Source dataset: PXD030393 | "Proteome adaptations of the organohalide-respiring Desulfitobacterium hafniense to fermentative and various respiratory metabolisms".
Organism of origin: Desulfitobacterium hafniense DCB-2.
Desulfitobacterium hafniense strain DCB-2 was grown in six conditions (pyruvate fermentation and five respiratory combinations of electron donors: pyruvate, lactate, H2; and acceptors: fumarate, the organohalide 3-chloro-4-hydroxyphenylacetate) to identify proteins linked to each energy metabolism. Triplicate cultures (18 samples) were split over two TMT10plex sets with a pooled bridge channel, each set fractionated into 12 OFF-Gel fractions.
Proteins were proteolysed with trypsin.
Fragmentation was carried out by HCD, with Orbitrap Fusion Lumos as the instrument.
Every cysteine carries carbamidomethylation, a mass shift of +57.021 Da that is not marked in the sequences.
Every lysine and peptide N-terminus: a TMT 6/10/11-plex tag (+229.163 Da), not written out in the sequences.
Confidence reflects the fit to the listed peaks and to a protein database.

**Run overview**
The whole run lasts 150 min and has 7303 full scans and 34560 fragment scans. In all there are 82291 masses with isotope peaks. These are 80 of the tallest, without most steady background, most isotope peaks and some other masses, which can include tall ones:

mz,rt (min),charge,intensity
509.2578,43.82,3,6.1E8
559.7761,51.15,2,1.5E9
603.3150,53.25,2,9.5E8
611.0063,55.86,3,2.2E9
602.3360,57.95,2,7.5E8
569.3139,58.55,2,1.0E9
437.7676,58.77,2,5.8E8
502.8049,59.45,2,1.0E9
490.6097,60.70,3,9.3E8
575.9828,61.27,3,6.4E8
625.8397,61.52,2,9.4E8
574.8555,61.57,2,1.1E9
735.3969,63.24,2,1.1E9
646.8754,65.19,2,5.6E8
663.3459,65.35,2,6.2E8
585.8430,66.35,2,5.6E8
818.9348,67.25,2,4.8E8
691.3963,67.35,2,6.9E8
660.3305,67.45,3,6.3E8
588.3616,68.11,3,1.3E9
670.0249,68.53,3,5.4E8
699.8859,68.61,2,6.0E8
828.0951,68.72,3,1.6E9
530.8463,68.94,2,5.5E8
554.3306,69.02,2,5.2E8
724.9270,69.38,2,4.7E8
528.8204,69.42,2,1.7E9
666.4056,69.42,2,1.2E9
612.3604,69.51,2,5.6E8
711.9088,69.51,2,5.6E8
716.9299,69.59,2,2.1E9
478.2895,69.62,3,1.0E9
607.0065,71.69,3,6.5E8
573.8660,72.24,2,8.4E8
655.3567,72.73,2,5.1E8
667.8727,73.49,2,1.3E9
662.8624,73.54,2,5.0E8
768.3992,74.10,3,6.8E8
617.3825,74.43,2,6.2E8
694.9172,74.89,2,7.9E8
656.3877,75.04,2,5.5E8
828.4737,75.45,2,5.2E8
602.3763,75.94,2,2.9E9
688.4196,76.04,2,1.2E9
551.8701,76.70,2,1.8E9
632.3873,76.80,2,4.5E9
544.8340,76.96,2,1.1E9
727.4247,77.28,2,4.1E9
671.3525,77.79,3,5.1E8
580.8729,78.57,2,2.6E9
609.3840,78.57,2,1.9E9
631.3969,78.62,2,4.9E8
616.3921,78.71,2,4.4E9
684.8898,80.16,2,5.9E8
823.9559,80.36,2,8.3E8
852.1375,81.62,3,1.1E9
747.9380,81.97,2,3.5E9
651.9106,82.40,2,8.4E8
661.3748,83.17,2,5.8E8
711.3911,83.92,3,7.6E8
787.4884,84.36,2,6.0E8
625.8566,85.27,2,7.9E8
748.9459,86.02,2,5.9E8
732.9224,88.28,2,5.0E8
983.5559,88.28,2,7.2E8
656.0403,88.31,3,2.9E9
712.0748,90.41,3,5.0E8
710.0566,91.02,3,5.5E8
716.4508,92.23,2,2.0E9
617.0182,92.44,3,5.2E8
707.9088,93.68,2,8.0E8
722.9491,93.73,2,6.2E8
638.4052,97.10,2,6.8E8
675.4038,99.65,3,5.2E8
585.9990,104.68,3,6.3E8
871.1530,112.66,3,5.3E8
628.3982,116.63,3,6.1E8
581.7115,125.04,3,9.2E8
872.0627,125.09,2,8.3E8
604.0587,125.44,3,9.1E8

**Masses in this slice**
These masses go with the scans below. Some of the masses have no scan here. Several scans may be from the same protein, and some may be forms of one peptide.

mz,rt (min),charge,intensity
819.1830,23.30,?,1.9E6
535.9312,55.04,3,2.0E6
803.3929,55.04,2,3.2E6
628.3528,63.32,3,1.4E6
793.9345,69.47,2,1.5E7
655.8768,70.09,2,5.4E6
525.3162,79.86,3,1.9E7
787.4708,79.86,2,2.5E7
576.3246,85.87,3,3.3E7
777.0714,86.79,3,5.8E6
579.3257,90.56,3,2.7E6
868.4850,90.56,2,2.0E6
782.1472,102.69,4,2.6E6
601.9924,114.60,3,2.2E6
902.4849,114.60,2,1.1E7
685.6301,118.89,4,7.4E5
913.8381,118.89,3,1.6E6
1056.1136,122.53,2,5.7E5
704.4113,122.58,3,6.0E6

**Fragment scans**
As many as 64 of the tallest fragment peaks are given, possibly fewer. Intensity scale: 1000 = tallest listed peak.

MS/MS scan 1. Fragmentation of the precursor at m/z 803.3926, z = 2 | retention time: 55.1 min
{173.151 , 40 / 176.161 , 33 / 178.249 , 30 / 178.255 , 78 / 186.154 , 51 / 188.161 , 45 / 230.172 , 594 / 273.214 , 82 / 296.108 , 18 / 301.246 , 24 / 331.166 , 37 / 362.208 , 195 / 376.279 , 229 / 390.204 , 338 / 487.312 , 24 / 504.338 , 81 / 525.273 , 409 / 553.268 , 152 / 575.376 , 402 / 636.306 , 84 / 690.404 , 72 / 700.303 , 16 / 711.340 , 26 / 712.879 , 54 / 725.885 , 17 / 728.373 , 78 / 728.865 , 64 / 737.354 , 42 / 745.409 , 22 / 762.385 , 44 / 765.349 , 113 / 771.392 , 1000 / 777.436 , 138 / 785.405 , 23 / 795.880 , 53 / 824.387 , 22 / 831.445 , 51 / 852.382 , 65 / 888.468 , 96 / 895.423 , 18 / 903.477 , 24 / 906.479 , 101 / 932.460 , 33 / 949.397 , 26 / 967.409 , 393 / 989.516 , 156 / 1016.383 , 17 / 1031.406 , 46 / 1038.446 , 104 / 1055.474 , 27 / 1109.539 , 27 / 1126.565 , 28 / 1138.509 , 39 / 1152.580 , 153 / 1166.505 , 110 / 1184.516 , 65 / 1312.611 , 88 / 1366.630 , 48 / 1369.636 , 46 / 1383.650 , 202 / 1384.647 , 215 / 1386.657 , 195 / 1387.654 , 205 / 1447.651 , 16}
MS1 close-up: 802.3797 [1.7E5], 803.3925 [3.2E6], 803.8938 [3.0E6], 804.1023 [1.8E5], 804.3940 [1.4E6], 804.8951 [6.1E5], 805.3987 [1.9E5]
Candidate: CYM[+15.9949]ESDAQK
How sure: 0.99
Peaks accounted for:
m/z 376.279: y1
m/z 504.338: y2
m/z 575.376: y3
m/z 690.404: y4
m/z 777.436: y5
m/z 906.479: y6
m/z 390.204: b1
m/z 553.268: b2
m/z 700.303: b3
m/z 1031.406: b6
m/z 487.312: y2-17
m/z 888.468: y6-18
m/z 989.516: y7-64
m/z 1152.580: y8-64
m/z 636.306: b3-64
m/z 765.349: b4-64
m/z 852.382: b5-64
m/z 967.409: b6-64
m/z 1038.446: b7-64
m/z 1166.505: b8-64
m/z 362.208: a1
m/z 525.273: a2
m/z 771.392: prec-64^2
m/z 230.172: cleaved tag

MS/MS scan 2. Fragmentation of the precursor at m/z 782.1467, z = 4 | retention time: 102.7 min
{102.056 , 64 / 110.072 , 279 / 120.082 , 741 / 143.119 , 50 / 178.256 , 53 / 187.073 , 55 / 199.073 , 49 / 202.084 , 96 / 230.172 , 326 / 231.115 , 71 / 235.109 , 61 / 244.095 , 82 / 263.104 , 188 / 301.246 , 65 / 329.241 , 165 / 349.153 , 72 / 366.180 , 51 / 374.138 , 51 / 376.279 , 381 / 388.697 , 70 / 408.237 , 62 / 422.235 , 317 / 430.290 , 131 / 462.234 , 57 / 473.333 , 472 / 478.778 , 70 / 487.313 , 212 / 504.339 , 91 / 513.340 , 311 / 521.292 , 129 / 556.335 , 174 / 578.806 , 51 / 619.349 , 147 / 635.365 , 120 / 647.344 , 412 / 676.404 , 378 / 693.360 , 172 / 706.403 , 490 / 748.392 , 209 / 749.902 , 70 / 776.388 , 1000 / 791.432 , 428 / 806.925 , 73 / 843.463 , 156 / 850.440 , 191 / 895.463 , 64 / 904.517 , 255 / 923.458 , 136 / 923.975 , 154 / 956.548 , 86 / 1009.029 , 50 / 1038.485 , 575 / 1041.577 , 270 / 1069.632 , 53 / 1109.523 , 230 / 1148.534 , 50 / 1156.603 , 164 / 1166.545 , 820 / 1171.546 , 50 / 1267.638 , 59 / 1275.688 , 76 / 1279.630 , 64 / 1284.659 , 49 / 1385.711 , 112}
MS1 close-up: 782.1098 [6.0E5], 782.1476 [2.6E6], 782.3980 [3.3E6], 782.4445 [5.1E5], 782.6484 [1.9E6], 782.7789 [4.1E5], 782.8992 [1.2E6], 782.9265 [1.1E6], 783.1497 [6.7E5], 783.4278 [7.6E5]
Candidate: VTGCEFDAGIFSNLTQDHLDYHK
How sure: 0.99
Peaks accounted for:
m/z 376.279: y1
m/z 513.340: y2
m/z 676.404: y3
m/z 791.432: y4
m/z 904.517: y5
m/z 1041.577: y6
m/z 521.292: y6^2
m/z 1156.603: y7
m/z 578.806: y7^2
m/z 1284.659: y8
m/z 1385.711: y9
m/z 693.360: y9^2
m/z 749.902: y10^2
m/z 806.925: y11^2
m/z 850.440: y12^2
m/z 923.975: y13^2
m/z 1009.029: y15^2
m/z 329.241: b1
m/z 430.290: b2
m/z 487.313: b3
m/z 647.344: b4
m/z 776.388: b5
m/z 923.458: b6
m/z 1038.485: b7
m/z 1109.523: b8
m/z 1166.545: b9
m/z 1279.630: b10
m/z 1267.638: y8-17
m/z 1148.534: b9-18
m/z 301.246: a1
m/z 619.349: a4
m/z 748.392: a5
m/z 895.463: a6
m/z 187.073: int(DA)
m/z 202.084: int(SN)
m/z 235.109: int(FS)
m/z 244.095: int(QD)
m/z 263.104: int(FD)
m/z 349.153: int(FSN)
m/z 366.180: int(DHL)
m/z 102.056: imm(E)
m/z 110.072: imm(H)
m/z 120.082: imm(F)
m/z 230.172: cleaved tag

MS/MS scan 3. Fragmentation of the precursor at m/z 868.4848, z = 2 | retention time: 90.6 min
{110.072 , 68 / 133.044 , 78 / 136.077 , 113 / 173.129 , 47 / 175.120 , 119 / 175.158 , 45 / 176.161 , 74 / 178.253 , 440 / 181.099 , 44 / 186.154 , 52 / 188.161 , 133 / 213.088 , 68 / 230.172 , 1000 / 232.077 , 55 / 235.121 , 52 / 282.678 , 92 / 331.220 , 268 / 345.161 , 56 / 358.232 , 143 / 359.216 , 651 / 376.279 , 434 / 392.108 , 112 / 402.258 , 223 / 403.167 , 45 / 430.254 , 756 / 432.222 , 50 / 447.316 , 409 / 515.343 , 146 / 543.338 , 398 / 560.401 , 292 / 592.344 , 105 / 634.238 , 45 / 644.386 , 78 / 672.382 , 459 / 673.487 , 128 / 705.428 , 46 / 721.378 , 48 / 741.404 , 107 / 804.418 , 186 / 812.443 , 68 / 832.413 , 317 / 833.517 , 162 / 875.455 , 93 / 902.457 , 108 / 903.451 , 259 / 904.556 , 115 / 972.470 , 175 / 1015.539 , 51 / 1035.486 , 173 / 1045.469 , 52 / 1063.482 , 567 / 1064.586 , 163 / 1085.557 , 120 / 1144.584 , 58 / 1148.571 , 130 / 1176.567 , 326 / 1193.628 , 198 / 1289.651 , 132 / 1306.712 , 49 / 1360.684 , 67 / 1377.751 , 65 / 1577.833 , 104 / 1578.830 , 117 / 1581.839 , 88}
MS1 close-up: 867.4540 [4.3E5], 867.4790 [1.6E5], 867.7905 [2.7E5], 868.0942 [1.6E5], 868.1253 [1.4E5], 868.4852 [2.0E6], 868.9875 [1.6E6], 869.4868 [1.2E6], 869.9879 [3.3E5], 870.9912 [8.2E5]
Candidate: EAIECACLLAK
How sure: 0.99
Peaks accounted for:
m/z 376.279: y1
m/z 447.316: y2
m/z 560.401: y3
m/z 673.487: y4
m/z 833.517: y5
m/z 904.556: y6
m/z 1064.586: y7
m/z 1193.628: y8
m/z 1306.712: y9
m/z 1377.751: y10
m/z 359.216: b1
m/z 430.254: b2
m/z 543.338: b3
m/z 672.382: b4
m/z 832.413: b5
m/z 903.451: b6
m/z 1063.482: b7
m/z 1176.567: b8
m/z 1289.651: b9
m/z 1360.684: b10
m/z 1045.469: b7-18
m/z 331.220: a1
m/z 402.258: a2
m/z 515.343: a3
m/z 644.386: a4
m/z 804.418: a5
m/z 875.455: a6
m/z 1035.486: a7
m/z 1148.571: a8
m/z 232.077: int(CA)
m/z 345.161: int(ACL)
m/z 392.108: int(CAC)
m/z 403.167: int(IEC)
m/z 133.044: imm(C(cam))
m/z 230.172: cleaved tag

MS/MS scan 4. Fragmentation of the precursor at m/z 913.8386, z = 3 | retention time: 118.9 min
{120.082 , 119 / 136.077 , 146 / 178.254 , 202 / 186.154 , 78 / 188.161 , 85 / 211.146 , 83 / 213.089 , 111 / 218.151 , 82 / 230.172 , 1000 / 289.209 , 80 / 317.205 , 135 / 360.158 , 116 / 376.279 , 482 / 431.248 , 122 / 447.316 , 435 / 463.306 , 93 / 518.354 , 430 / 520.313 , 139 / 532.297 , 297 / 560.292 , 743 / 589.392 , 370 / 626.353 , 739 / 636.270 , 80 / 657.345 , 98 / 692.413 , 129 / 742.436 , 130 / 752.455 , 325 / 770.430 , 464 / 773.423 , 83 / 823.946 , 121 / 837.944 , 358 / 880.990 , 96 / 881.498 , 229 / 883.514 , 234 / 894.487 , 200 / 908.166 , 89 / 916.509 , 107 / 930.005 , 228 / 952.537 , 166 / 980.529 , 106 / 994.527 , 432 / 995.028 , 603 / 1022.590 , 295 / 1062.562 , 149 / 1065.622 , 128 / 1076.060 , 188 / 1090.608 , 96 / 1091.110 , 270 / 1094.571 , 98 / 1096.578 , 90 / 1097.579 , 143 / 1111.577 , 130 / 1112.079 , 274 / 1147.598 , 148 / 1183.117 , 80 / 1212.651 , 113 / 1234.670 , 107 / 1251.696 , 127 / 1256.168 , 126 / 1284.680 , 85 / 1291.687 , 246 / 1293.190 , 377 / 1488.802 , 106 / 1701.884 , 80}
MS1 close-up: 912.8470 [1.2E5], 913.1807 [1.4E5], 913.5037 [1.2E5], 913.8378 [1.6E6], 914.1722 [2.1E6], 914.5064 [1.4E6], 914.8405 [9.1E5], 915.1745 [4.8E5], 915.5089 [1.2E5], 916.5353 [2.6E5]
Candidate: SGGEPLIRPDFFELAEYAAAK
How sure: 0.99
Peaks accounted for:
m/z 376.279: y1
m/z 447.316: y2
m/z 518.354: y3
m/z 589.392: y4
m/z 752.455: y5
m/z 881.498: y6
m/z 952.537: y7
m/z 1065.622: y8
m/z 1488.802: y11
m/z 1090.608: y17^2
m/z 317.205: b1
m/z 431.248: b3
m/z 560.292: b4
m/z 657.345: b5
m/z 770.430: b6
m/z 883.514: b7
m/z 520.313: b8^2
m/z 1251.696: b10
m/z 626.353: b10^2
m/z 773.423: b12^2
m/z 837.944: b13^2
m/z 894.487: b14^2
m/z 930.005: b15^2
m/z 994.527: b16^2
m/z 1076.060: b17^2
m/z 1111.577: b18^2
m/z 1022.590: b8-17
m/z 1234.670: b10-17
m/z 289.209: a1
m/z 532.297: a4
m/z 742.436: a6
m/z 908.166: prec-17^3
m/z 211.146: int(PL)
m/z 213.089: int(PD)
m/z 360.158: int(PDF)
m/z 636.270: int(PDFFE)
m/z 692.413: int(PLIRPD)
m/z 120.082: imm(F)
m/z 136.077: imm(Y)
m/z 230.172: cleaved tag
m/z 995.028: b16^2 13C
m/z 1112.079: b18^2 13C

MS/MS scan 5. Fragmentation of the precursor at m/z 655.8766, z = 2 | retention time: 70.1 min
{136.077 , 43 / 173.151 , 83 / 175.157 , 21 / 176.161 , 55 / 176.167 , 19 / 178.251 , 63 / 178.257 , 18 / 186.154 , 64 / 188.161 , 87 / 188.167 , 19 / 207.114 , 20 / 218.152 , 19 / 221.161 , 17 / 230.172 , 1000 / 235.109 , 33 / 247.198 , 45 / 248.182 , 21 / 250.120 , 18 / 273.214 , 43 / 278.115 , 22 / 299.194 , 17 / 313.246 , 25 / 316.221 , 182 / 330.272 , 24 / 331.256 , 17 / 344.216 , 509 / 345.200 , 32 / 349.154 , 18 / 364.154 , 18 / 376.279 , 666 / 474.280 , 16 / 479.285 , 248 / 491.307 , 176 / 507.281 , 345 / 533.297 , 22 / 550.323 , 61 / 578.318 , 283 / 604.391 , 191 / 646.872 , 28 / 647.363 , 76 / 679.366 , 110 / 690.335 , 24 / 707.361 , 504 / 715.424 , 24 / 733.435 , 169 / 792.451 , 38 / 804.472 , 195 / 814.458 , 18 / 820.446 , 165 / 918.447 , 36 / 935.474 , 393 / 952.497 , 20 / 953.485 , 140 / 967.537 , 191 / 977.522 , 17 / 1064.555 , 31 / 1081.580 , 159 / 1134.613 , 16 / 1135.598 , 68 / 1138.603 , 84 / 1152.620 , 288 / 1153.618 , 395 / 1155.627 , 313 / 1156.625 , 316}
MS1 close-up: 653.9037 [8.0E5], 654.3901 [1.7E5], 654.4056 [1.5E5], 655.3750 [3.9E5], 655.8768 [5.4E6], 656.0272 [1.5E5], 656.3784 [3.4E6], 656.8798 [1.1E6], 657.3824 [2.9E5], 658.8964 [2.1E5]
Candidate: NYAELDK
How sure: 0.99
Peaks accounted for:
m/z 376.279: y1
m/z 491.307: y2
m/z 604.391: y3
m/z 733.435: y4
m/z 804.472: y5
m/z 967.537: y6
m/z 344.216: b1
m/z 507.281: b2
m/z 578.318: b3
m/z 707.361: b4
m/z 820.446: b5
m/z 935.474: b6
m/z 474.280: y2-17
m/z 715.424: y4-18
m/z 690.335: b4-17
m/z 918.447: b6-17
m/z 316.221: a1
m/z 479.285: a2
m/z 550.323: a3
m/z 679.366: a4
m/z 792.451: a5
m/z 646.872: prec-18^2
m/z 647.363: prec-17^2
m/z 207.114: int(YA-28)
m/z 235.109: int(YA)
m/z 364.154: int(YAE)
m/z 136.077: imm(Y)
m/z 230.172: cleaved tag

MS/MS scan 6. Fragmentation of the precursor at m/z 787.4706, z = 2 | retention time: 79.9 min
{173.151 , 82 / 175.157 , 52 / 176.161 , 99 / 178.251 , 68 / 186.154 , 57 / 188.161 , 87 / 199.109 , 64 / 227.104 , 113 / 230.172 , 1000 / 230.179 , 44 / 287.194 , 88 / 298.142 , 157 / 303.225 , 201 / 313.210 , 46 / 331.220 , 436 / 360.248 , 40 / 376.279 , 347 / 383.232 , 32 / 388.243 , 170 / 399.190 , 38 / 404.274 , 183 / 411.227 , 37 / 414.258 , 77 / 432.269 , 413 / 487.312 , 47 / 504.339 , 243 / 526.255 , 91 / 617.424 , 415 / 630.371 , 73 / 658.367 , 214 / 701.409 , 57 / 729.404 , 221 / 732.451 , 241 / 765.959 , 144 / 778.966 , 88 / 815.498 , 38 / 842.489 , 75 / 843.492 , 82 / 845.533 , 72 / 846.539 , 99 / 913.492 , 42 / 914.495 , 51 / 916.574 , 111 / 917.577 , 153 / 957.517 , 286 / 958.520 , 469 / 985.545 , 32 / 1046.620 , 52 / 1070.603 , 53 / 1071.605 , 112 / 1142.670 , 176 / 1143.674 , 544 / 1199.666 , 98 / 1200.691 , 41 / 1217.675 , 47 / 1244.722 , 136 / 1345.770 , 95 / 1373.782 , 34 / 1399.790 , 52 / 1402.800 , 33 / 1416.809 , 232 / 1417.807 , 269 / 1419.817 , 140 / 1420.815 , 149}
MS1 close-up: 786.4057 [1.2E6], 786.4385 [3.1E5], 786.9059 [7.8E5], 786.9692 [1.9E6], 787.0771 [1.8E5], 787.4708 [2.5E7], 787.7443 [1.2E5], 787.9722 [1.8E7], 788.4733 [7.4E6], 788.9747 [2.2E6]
Candidate: TTPEAIDLQK
How sure: 0.99
Peaks accounted for:
m/z 376.279: y1
m/z 504.339: y2
m/z 617.424: y3
m/z 732.451: y4
m/z 845.533: y5
m/z 916.574: y6
m/z 1142.670: y8
m/z 331.220: b1
m/z 432.269: b2
m/z 658.367: b4
m/z 729.404: b5
m/z 842.489: b6
m/z 957.517: b7
m/z 1070.603: b8
m/z 487.312: y2-17
m/z 414.258: b2-18
m/z 303.225: a1
m/z 404.274: a2
m/z 630.371: a4
m/z 701.409: a5
m/z 298.142: int(PEA)
m/z 399.190: int(TPEA)
m/z 411.227: int(PEAI)
m/z 526.255: int(PEAID)
m/z 230.172: cleaved tag

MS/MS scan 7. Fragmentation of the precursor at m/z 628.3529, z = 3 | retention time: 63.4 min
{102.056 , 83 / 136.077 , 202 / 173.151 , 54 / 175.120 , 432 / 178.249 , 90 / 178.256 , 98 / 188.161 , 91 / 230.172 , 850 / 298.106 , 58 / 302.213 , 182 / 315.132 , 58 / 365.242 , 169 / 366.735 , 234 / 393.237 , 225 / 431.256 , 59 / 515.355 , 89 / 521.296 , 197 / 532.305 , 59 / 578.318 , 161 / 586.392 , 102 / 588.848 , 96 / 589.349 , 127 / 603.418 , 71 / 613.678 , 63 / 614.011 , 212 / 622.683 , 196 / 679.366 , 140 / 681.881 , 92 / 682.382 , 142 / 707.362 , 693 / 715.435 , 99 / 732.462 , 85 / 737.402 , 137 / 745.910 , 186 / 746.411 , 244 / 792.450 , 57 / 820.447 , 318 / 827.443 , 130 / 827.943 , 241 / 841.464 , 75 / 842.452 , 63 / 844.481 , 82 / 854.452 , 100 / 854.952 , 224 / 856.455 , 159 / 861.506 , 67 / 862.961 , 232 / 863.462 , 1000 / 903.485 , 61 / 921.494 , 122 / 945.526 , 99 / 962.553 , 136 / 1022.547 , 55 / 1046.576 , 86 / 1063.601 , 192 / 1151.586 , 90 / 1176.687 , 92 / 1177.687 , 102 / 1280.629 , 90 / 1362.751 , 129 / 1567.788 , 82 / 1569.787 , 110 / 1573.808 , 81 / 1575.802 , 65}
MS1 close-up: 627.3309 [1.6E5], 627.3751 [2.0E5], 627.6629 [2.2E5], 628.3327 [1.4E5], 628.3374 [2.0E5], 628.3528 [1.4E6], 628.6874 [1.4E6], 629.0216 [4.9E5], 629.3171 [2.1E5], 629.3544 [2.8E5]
Candidate: YQGELTTEEAKR
How sure: 0.99
Peaks accounted for:
m/z 175.120: y1
m/z 603.418: y3
m/z 302.213: y3^2
m/z 732.462: y4
m/z 366.735: y4^2
m/z 861.506: y5
m/z 431.256: y5^2
m/z 962.553: y6
m/z 1063.601: y7
m/z 532.305: y7^2
m/z 1176.687: y8
m/z 588.848: y8^2
m/z 1362.751: y10
m/z 681.881: y10^2
m/z 745.910: y11^2
m/z 393.237: b1
m/z 521.296: b2
m/z 578.318: b3
m/z 707.362: b4
m/z 820.447: b5
m/z 921.494: b6
m/z 1022.547: b7
m/z 1151.586: b8
m/z 1280.629: b9
m/z 515.355: y2-17
m/z 586.392: y3-17
m/z 715.435: y4-17
m/z 844.481: y5-17
m/z 945.526: y6-17
m/z 1046.576: y7-17
m/z 737.402: y11-17^2
m/z 903.485: b6-18
m/z 365.242: a1
m/z 679.366: a4
m/z 792.450: a5
m/z 315.132: int(QGE)
m/z 102.056: imm(E)
m/z 136.077: imm(Y)
m/z 230.172: cleaved tag
m/z 589.349: y8^2 13C
m/z 682.382: y10^2 13C
m/z 746.411: y11^2 13C
m/z 1177.687: y8 13C

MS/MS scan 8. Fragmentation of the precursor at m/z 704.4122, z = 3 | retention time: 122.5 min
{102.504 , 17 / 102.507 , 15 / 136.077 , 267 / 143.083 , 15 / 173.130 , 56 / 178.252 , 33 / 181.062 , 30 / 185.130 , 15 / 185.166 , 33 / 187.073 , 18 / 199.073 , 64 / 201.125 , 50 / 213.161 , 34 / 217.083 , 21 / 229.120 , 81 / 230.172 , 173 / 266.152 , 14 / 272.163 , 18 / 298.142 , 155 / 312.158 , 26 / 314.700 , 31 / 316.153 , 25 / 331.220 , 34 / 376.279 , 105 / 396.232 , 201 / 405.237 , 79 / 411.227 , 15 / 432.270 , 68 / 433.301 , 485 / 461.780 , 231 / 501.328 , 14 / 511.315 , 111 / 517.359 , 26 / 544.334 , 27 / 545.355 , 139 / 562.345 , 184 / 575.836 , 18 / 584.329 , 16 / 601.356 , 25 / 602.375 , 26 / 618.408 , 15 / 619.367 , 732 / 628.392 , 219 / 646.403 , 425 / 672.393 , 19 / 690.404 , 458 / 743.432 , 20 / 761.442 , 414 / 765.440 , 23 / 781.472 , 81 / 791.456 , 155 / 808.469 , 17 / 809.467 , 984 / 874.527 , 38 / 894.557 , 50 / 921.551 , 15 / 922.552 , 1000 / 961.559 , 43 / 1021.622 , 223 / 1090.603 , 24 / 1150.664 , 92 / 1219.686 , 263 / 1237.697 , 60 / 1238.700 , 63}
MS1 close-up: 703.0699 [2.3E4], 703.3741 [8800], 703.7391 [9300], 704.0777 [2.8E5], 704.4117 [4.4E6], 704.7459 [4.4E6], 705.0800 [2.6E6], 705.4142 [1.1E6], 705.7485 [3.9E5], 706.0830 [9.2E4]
Candidate: TTITYLVESIAAGEGK
How sure: 0.99
Peaks accounted for:
m/z 376.279: y1
m/z 433.301: y2
m/z 562.345: y3
m/z 619.367: y4
m/z 690.404: y5
m/z 761.442: y6
m/z 874.527: y7
m/z 961.559: y8
m/z 1090.603: y9
m/z 331.220: b1
m/z 432.270: b2
m/z 545.355: b3
m/z 646.403: b4
m/z 809.467: b5
m/z 922.552: b6
m/z 1021.622: b7
m/z 1150.664: b8
m/z 1237.697: b9
m/z 544.334: y3-18
m/z 601.356: y4-18
m/z 672.393: y5-18
m/z 743.432: y6-18
m/z 628.392: b4-18
m/z 791.456: b5-18
m/z 1219.686: b9-18
m/z 517.359: a3
m/z 618.408: a4
m/z 781.472: a5
m/z 894.557: a6
m/z 143.083: int(AA)
m/z 173.130: int(SI-28)
m/z 185.130: int(IA)
m/z 185.166: int(LV-28)
m/z 187.073: int(GE)
m/z 199.073: int(ES-18)
m/z 201.125: int(SI)
m/z 213.161: int(LV)
m/z 217.083: int(ES)
m/z 229.120: int(VE)
m/z 272.163: int(SIA)
m/z 298.142: int(VES-18)
m/z 316.153: int(VES)
m/z 136.077: imm(Y)
m/z 230.172: cleaved tag
m/z 1238.700: b9 13C

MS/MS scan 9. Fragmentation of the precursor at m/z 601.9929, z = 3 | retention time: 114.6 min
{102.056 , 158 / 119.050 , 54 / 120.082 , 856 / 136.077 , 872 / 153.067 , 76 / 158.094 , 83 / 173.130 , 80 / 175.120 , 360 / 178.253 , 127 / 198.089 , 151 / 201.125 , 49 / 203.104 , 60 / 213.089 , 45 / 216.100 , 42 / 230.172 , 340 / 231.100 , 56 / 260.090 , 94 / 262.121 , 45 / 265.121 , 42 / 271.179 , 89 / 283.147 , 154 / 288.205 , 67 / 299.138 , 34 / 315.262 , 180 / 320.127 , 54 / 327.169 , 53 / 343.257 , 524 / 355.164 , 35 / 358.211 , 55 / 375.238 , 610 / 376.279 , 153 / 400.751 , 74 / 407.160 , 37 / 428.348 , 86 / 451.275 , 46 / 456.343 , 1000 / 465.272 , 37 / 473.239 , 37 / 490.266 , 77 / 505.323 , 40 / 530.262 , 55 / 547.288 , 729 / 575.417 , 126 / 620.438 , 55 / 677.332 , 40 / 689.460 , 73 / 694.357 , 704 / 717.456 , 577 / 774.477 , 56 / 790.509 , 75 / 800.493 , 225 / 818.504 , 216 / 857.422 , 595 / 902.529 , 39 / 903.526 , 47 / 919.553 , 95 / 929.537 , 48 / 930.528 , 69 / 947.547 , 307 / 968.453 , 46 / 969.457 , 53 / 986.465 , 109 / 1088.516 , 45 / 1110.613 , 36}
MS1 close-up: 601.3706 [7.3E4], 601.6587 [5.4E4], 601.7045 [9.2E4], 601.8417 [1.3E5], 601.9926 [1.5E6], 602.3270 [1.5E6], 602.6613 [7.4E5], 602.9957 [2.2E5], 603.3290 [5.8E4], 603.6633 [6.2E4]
Candidate: LLFNTEYFGDSLR
How sure: 0.99
Peaks accounted for:
m/z 175.120: y1
m/z 288.205: y2
m/z 375.238: y3
m/z 490.266: y4
m/z 547.288: y5
m/z 694.357: y6
m/z 857.422: y7
m/z 986.465: y8
m/z 343.257: b1
m/z 456.343: b2
m/z 717.456: b4
m/z 818.504: b5
m/z 947.547: b6
m/z 1110.613: b7
m/z 158.094: y1-17
m/z 271.179: y2-17
m/z 358.211: y3-17
m/z 473.239: y4-17
m/z 530.262: y5-17
m/z 677.332: y6-17
m/z 968.453: y8-18
m/z 800.493: b5-18
m/z 929.537: b6-18
m/z 930.528: b6-17
m/z 315.262: a1
m/z 428.348: a2
m/z 575.417: a3
m/z 689.460: a4
m/z 790.509: a5
m/z 919.553: a6
m/z 173.130: int(SL-28)
m/z 198.089: int(NT-18)
m/z 201.125: int(SL)
m/z 203.104: int(TE-28)
m/z 213.089: int(TE-18)
m/z 216.100: int(NT)
m/z 231.100: int(TE)
m/z 260.090: int(GDS)
m/z 262.121: int(FN)
m/z 320.127: int(FGD)
m/z 407.160: int(FGDS)
m/z 102.056: imm(E)
m/z 120.082: imm(F)
m/z 136.077: imm(Y)
m/z 230.172: cleaved tag
m/z 969.457: y8-18 13C

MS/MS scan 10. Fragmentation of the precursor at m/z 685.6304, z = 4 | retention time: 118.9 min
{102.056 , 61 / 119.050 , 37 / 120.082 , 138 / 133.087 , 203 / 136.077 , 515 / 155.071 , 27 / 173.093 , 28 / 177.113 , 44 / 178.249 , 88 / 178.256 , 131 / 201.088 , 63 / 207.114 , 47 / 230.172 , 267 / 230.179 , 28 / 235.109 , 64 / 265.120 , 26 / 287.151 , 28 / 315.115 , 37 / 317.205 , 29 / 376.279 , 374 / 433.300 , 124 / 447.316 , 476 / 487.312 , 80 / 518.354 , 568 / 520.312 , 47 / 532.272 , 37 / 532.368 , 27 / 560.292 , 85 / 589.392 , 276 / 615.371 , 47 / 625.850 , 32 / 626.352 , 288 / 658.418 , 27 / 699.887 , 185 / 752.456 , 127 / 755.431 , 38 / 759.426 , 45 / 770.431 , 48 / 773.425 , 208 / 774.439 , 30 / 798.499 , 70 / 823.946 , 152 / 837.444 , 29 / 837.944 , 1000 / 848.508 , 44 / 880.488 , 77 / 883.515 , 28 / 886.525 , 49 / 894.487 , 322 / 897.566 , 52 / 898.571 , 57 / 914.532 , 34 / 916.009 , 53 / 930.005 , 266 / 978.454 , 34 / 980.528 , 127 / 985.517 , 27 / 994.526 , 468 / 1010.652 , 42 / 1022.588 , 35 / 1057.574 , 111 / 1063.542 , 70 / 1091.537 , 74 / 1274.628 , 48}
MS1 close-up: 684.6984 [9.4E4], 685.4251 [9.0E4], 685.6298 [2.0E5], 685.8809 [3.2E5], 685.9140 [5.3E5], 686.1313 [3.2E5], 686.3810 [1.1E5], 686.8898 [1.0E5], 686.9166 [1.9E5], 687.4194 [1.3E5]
The same neutral mass as scan 4, at another charge and at about the same time. The peaks in common include that scan's b14^2, b15^2, b16^2, y1, y2, y3, y4 and y5.
Candidate: SGGEPLIRPDFFELAEYAAAK
How sure: 0.99
Peaks accounted for:
m/z 376.279: y1
m/z 447.316: y2
m/z 518.354: y3
m/z 589.392: y4
m/z 752.456: y5
m/z 317.205: b1
m/z 560.292: b4
m/z 770.431: b6
m/z 883.515: b7
m/z 520.312: b8^2
m/z 626.352: b10^2
m/z 699.887: b11^2
m/z 773.425: b12^2
m/z 837.944: b13^2
m/z 894.487: b14^2
m/z 930.005: b15^2
m/z 994.526: b16^2
m/z 1022.588: b8-17
m/z 985.517: b16-18^2
m/z 173.093: int(AE-28)
m/z 201.088: int(AE)
m/z 207.114: int(YA-28)
m/z 235.109: int(YA)
m/z 102.056: imm(E)
m/z 120.082: imm(F)
m/z 136.077: imm(Y)
m/z 230.172: cleaved tag

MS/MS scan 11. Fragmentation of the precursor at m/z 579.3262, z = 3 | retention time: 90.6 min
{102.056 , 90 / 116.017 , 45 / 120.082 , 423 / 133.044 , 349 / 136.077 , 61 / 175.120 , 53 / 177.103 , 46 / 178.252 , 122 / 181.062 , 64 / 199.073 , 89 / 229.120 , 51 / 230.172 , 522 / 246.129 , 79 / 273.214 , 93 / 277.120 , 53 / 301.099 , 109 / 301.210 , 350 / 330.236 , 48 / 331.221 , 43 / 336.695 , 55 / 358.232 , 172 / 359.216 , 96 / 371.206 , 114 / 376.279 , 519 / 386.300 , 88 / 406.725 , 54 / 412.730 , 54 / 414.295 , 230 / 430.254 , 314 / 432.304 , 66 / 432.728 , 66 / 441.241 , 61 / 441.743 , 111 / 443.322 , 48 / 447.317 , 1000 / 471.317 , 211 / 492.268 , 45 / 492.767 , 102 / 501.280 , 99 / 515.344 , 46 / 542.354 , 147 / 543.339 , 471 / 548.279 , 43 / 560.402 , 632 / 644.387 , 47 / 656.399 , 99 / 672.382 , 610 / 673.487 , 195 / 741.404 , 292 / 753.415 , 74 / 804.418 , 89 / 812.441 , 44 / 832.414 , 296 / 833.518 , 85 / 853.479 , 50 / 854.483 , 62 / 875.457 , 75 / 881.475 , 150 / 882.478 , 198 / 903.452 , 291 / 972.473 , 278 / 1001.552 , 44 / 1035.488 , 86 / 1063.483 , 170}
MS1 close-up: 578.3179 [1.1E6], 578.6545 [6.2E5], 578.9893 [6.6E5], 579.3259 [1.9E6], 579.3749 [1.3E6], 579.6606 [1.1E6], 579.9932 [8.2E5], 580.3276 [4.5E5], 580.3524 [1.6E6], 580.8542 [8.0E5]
Same neutral mass as scan 3, in a different charge state and at about the same time. Shared peaks include that scan's b5, b6, b7, y1, y2, y3, y4 and y5.
Candidate: EAIECACLLAK
How sure: 0.99
Peaks accounted for:
m/z 376.279: y1
m/z 447.317: y2
m/z 560.402: y3
m/z 673.487: y4
m/z 833.518: y5
m/z 359.216: b1
m/z 430.254: b2
m/z 543.339: b3
m/z 672.382: b4
m/z 832.414: b5
m/z 903.452: b6
m/z 1063.483: b7
m/z 331.221: a1
m/z 515.344: a3
m/z 644.387: a4
m/z 804.418: a5
m/z 875.457: a6
m/z 1035.488: a7
m/z 102.056: imm(E)
m/z 133.044: imm(C(cam))
m/z 230.172: cleaved tag

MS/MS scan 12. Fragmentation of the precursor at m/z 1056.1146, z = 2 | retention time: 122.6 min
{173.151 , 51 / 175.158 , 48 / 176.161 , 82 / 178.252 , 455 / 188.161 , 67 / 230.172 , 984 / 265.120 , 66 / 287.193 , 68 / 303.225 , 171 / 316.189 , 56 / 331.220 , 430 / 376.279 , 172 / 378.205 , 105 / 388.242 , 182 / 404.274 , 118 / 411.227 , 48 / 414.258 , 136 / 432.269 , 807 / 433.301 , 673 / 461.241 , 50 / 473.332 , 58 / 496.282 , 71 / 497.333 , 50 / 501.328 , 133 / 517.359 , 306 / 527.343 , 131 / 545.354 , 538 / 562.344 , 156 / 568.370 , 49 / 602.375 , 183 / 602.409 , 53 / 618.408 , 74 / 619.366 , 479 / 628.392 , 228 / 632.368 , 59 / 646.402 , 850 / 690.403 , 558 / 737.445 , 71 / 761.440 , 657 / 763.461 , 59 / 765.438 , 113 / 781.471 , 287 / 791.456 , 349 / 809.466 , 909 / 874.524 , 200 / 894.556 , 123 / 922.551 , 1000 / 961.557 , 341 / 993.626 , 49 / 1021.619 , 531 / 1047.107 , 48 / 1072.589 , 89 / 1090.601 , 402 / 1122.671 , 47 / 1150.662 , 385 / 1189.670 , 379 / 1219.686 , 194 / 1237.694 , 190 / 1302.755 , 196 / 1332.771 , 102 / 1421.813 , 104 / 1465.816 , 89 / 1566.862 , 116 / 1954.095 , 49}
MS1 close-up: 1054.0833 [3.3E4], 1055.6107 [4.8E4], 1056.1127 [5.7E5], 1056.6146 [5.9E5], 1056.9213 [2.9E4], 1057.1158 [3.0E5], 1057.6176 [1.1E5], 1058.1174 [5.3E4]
The same neutral mass as scan 8, in a different charge state and at about the same time. Shared peaks include scan 8's y2, y3, y4, y5, y6, y7, y8 and y9.
Candidate: TTITYLVESIAAGEGK
How sure: 0.99
Peaks accounted for:
m/z 376.279: y1
m/z 433.301: y2
m/z 562.344: y3
m/z 619.366: y4
m/z 690.403: y5
m/z 761.440: y6
m/z 874.524: y7
m/z 961.557: y8
m/z 1090.601: y9
m/z 1189.670: y10
m/z 1302.755: y11
m/z 1465.816: y12
m/z 1566.862: y13
m/z 331.220: b1
m/z 432.269: b2
m/z 545.354: b3
m/z 646.402: b4
m/z 809.466: b5
m/z 922.551: b6
m/z 1021.619: b7
m/z 1150.662: b8
m/z 1237.694: b9
m/z 1421.813: b11
m/z 1072.589: y9-18
m/z 414.258: b2-18
m/z 527.343: b3-18
m/z 628.392: b4-18
m/z 791.456: b5-18
m/z 1219.686: b9-18
m/z 1332.771: b10-18
m/z 303.225: a1
m/z 404.274: a2
m/z 517.359: a3
m/z 618.408: a4
m/z 781.471: a5
m/z 894.556: a6
m/z 993.626: a7
m/z 1122.671: a8
m/z 1047.107: prec-18^2
m/z 265.120: int(TY)
m/z 316.189: int(TIT)
m/z 378.205: int(ITY)
m/z 230.172: cleaved tag

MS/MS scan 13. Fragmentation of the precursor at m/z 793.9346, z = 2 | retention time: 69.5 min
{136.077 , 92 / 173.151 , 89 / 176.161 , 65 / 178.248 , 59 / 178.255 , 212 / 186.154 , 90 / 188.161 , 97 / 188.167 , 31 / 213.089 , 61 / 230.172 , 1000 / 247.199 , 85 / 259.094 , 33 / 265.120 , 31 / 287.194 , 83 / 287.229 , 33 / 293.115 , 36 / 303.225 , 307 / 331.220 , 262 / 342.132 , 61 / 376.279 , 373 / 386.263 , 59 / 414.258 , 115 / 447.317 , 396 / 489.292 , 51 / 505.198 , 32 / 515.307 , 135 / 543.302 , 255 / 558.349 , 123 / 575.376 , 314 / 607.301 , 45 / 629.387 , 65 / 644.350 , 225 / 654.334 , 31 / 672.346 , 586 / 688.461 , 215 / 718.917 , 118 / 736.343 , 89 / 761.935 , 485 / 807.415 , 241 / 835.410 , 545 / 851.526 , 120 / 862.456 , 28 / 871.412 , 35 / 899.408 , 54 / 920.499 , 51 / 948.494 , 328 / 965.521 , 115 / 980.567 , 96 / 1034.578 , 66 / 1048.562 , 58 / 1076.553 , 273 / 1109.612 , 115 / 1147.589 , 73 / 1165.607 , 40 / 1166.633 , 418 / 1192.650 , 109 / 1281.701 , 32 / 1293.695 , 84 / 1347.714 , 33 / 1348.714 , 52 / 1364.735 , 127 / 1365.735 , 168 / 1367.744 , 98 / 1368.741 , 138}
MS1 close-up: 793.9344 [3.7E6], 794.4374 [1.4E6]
Candidate: TM[+15.9949]EEYLQAK
How sure: 0.99
Peaks accounted for:
m/z 376.279: y1
m/z 447.317: y2
m/z 575.376: y3
m/z 688.461: y4
m/z 851.526: y5
m/z 980.567: y6
m/z 1109.612: y7
m/z 331.220: b1
m/z 607.301: b3
m/z 736.343: b4
m/z 899.408: b5
m/z 558.349: y3-17
m/z 1192.650: y8-64
m/z 414.258: b2-64
m/z 543.302: b3-64
m/z 672.346: b4-64
m/z 835.410: b5-64
m/z 948.494: b6-64
m/z 1076.553: b7-64
m/z 1147.589: b8-64
m/z 303.225: a1
m/z 871.412: a5
m/z 761.935: prec-64^2
m/z 136.077: imm(Y)
m/z 230.172: cleaved tag

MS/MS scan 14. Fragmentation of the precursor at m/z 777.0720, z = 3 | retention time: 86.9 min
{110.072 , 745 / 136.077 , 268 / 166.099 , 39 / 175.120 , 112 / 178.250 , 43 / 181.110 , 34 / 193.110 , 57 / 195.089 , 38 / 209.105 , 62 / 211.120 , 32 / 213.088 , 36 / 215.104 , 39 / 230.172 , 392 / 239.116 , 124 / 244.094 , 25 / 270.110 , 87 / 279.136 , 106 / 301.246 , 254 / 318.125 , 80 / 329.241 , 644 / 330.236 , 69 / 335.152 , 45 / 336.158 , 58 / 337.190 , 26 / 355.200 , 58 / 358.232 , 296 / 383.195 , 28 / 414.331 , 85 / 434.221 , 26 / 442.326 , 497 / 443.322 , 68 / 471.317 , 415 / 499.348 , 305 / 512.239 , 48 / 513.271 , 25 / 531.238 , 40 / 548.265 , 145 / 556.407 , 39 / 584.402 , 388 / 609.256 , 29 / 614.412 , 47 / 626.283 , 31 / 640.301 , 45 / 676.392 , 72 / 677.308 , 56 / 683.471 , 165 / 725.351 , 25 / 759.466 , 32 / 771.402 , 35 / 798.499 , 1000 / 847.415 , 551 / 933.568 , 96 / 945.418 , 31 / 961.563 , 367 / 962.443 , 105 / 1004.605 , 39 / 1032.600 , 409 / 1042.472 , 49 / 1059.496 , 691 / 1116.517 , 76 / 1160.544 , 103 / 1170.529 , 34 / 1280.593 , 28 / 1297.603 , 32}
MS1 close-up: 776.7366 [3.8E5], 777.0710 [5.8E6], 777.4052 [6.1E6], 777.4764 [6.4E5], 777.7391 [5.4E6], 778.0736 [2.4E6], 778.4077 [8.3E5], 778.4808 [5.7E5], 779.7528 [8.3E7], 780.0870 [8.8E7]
Candidate: QIIVDYAHTPDGLENVCR
How sure: 0.99
Peaks accounted for:
m/z 175.120: y1
m/z 335.152: y2
m/z 434.221: y3
m/z 548.265: y4
m/z 677.308: y5
m/z 847.415: y7
m/z 962.443: y8
m/z 1059.496: y9
m/z 1160.544: y10
m/z 1297.603: y11
m/z 358.232: b1
m/z 471.317: b2
m/z 584.402: b3
m/z 683.471: b4
m/z 798.499: b5
m/z 961.563: b6
m/z 1032.600: b7
m/z 318.125: y2-17
m/z 531.238: y4-17
m/z 945.418: y8-17
m/z 1042.472: y9-17
m/z 640.301: y11-18^2
m/z 330.236: a1
m/z 443.322: a2
m/z 556.407: a3
m/z 933.568: a6
m/z 1004.605: a7
m/z 771.402: prec-17^3
m/z 181.110: int(AH-28)
m/z 209.105: int(AH)
m/z 211.120: int(HT-28)
m/z 213.088: int(PD)
m/z 215.104: int(VD)
m/z 239.116: int(HT)
m/z 244.094: int(EN)
m/z 270.110: int(PDG)
m/z 383.195: int(PDGL)
m/z 512.239: int(PDGLE)
m/z 626.283: int(PDGLEN)
m/z 110.072: imm(H)
m/z 136.077: imm(Y)
m/z 230.172: cleaved tag

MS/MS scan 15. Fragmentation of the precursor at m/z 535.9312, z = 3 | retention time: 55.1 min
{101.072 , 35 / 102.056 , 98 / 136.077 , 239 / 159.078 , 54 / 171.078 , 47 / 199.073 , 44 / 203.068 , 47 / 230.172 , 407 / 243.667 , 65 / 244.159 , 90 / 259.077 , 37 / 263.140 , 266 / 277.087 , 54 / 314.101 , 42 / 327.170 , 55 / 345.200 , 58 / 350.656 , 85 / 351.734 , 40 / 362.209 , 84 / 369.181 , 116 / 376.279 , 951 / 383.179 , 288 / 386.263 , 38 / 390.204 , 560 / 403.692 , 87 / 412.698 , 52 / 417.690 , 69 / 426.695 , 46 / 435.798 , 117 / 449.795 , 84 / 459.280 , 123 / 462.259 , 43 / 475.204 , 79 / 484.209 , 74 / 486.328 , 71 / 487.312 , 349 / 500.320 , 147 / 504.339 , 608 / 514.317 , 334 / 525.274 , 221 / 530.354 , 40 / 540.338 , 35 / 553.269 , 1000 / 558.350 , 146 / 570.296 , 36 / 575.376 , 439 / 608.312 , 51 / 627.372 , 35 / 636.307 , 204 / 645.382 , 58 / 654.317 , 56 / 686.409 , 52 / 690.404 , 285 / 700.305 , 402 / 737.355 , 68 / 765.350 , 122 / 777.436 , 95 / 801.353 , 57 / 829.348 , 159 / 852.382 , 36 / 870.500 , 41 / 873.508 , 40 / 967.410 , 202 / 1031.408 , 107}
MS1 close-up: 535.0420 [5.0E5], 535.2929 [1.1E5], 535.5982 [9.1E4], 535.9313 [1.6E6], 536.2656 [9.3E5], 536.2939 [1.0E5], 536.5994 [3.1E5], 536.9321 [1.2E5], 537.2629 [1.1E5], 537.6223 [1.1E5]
The same neutral mass as scan 1, at another charge and at about the same time. The peaks in common include scan 1's b2, b3, b6, y1, y2, y3, y4 and y5.
Candidate: CYM[+15.9949]ESDAQK
How sure: 0.99
Peaks accounted for:
m/z 376.279: y1
m/z 504.339: y2
m/z 575.376: y3
m/z 690.404: y4
m/z 777.436: y5
m/z 390.204: b1
m/z 553.269: b2
m/z 700.305: b3
m/z 829.348: b4
m/z 1031.408: b6
m/z 486.328: y2-18
m/z 487.312: y2-17
m/z 244.159: y2-17^2
m/z 558.350: y3-17
m/z 636.307: b3-64
m/z 765.350: b4-64
m/z 852.382: b5-64
m/z 967.410: b6-64
m/z 362.209: a1
m/z 525.274: a2
m/z 801.353: a4
m/z 203.068: int(SD)
m/z 259.077: int(M[+15.9949]E-18)
m/z 277.087: int(M[+15.9949]E)
m/z 101.072: imm(Q)
m/z 102.056: imm(E)
m/z 136.077: imm(Y)
m/z 230.172: cleaved tag

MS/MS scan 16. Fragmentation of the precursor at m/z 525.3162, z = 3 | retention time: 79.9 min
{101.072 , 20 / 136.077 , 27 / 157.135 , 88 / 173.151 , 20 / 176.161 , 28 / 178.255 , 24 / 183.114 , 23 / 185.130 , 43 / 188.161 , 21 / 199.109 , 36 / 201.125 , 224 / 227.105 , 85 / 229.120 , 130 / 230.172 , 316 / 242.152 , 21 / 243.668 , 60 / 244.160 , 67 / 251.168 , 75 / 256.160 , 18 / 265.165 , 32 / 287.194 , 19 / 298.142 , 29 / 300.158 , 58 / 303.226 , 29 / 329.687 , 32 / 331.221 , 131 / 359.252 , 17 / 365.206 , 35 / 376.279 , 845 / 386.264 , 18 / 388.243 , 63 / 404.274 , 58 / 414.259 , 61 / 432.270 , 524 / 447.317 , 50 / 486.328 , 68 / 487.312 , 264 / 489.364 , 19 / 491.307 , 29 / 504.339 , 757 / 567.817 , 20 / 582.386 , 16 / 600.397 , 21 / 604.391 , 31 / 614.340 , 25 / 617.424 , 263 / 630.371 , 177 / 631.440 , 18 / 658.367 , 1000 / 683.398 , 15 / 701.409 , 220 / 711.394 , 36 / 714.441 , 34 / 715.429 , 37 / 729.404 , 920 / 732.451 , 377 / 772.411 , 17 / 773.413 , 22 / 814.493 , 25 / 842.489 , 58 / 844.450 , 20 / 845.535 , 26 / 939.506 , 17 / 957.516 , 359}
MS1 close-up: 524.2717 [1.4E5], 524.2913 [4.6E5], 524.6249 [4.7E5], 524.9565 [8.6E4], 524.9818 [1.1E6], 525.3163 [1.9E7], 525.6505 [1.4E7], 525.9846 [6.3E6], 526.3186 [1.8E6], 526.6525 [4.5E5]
Same neutral mass as scan 6, in a different charge state and at about the same time. The peaks in common include that scan's b5, b6, b7, y1, y2, y3, y4 and y5.
Candidate: TTPEAIDLQK
How sure: 0.99
Peaks accounted for:
m/z 376.279: y1
m/z 504.339: y2
m/z 617.424: y3
m/z 732.451: y4
m/z 845.535: y5
m/z 331.221: b1
m/z 432.270: b2
m/z 658.367: b4
m/z 729.404: b5
m/z 842.489: b6
m/z 957.516: b7
m/z 359.252: y1-17
m/z 486.328: y2-18
m/z 487.312: y2-17
m/z 244.160: y2-17^2
m/z 600.397: y3-17
m/z 714.441: y4-18
m/z 715.429: y4-17
m/z 414.259: b2-18
m/z 711.394: b5-18
m/z 939.506: b7-18
m/z 303.226: a1
m/z 404.274: a2
m/z 630.371: a4
m/z 701.409: a5
m/z 814.493: a6
m/z 157.135: int(AI-28)
m/z 185.130: int(AI)
m/z 199.109: int(TP)
m/z 201.125: int(ID-28)
m/z 227.105: int(PE)
m/z 229.120: int(ID)
m/z 242.152: int(LQ)
m/z 298.142: int(PEA)
m/z 300.158: int(AID)
m/z 101.072: imm(Q)
m/z 230.172: cleaved tag

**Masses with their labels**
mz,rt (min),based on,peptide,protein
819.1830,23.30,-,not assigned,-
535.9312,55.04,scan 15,CYM[+15.9949]ESDAQK,Mycofactocin maturase MftC (B8G2M0)
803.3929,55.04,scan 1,CYM[+15.9949]ESDAQK,Mycofactocin maturase MftC (B8G2M0)
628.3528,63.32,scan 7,YQGELTTEEAKR,Mycofactocin maturase MftC (B8G2M0)
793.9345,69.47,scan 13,TM[+15.9949]EEYLQAK,murE
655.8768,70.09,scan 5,NYAELDK,Mycofactocin maturase MftC (B8G2M0)
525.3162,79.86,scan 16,TTPEAIDLQK,murE
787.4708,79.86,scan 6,TTPEAIDLQK,murE
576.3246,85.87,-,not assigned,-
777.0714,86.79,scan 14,QIIVDYAHTPDGLENVCR,murE
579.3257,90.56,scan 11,EAIECACLLAK,murE
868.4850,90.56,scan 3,EAIECACLLAK,murE
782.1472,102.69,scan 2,VTGCEFDAGIFSNLTQDHLDYHK,murE
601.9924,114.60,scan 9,LLFNTEYFGDSLR,Mycofactocin maturase MftC (B8G2M0)
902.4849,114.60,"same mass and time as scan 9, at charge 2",LLFNTEYFGDSLR,Mycofactocin maturase MftC (B8G2M0)
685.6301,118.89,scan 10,SGGEPLIRPDFFELAEYAAAK,Mycofactocin maturase MftC (B8G2M0)
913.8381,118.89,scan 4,SGGEPLIRPDFFELAEYAAAK,Mycofactocin maturase MftC (B8G2M0)
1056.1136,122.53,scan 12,TTITYLVESIAAGEGK,murE
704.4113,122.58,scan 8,TTITYLVESIAAGEGK,murE

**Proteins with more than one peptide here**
- Scans 1, 4, 5, 7, 9, 10 and 15: 5 peptides of Mycofactocin maturase MftC (Dhaf_3352, B8G2M0). These scans cover residues 7-19, 54-74, 90-110 and 187-193 of its 391 residues.
- Scans 2, 3, 6, 8, 11, 12, 13, 14 and 16: 6 peptides of UDP-N-acetylmuramoyl-L-alanyl-D-glutamate--2,6-diaminopimelate ligase (murE, B8FT61). These scans cover residues 120-135, 157-166, 193-224, 351-368 and 443-453 of its 495 residues.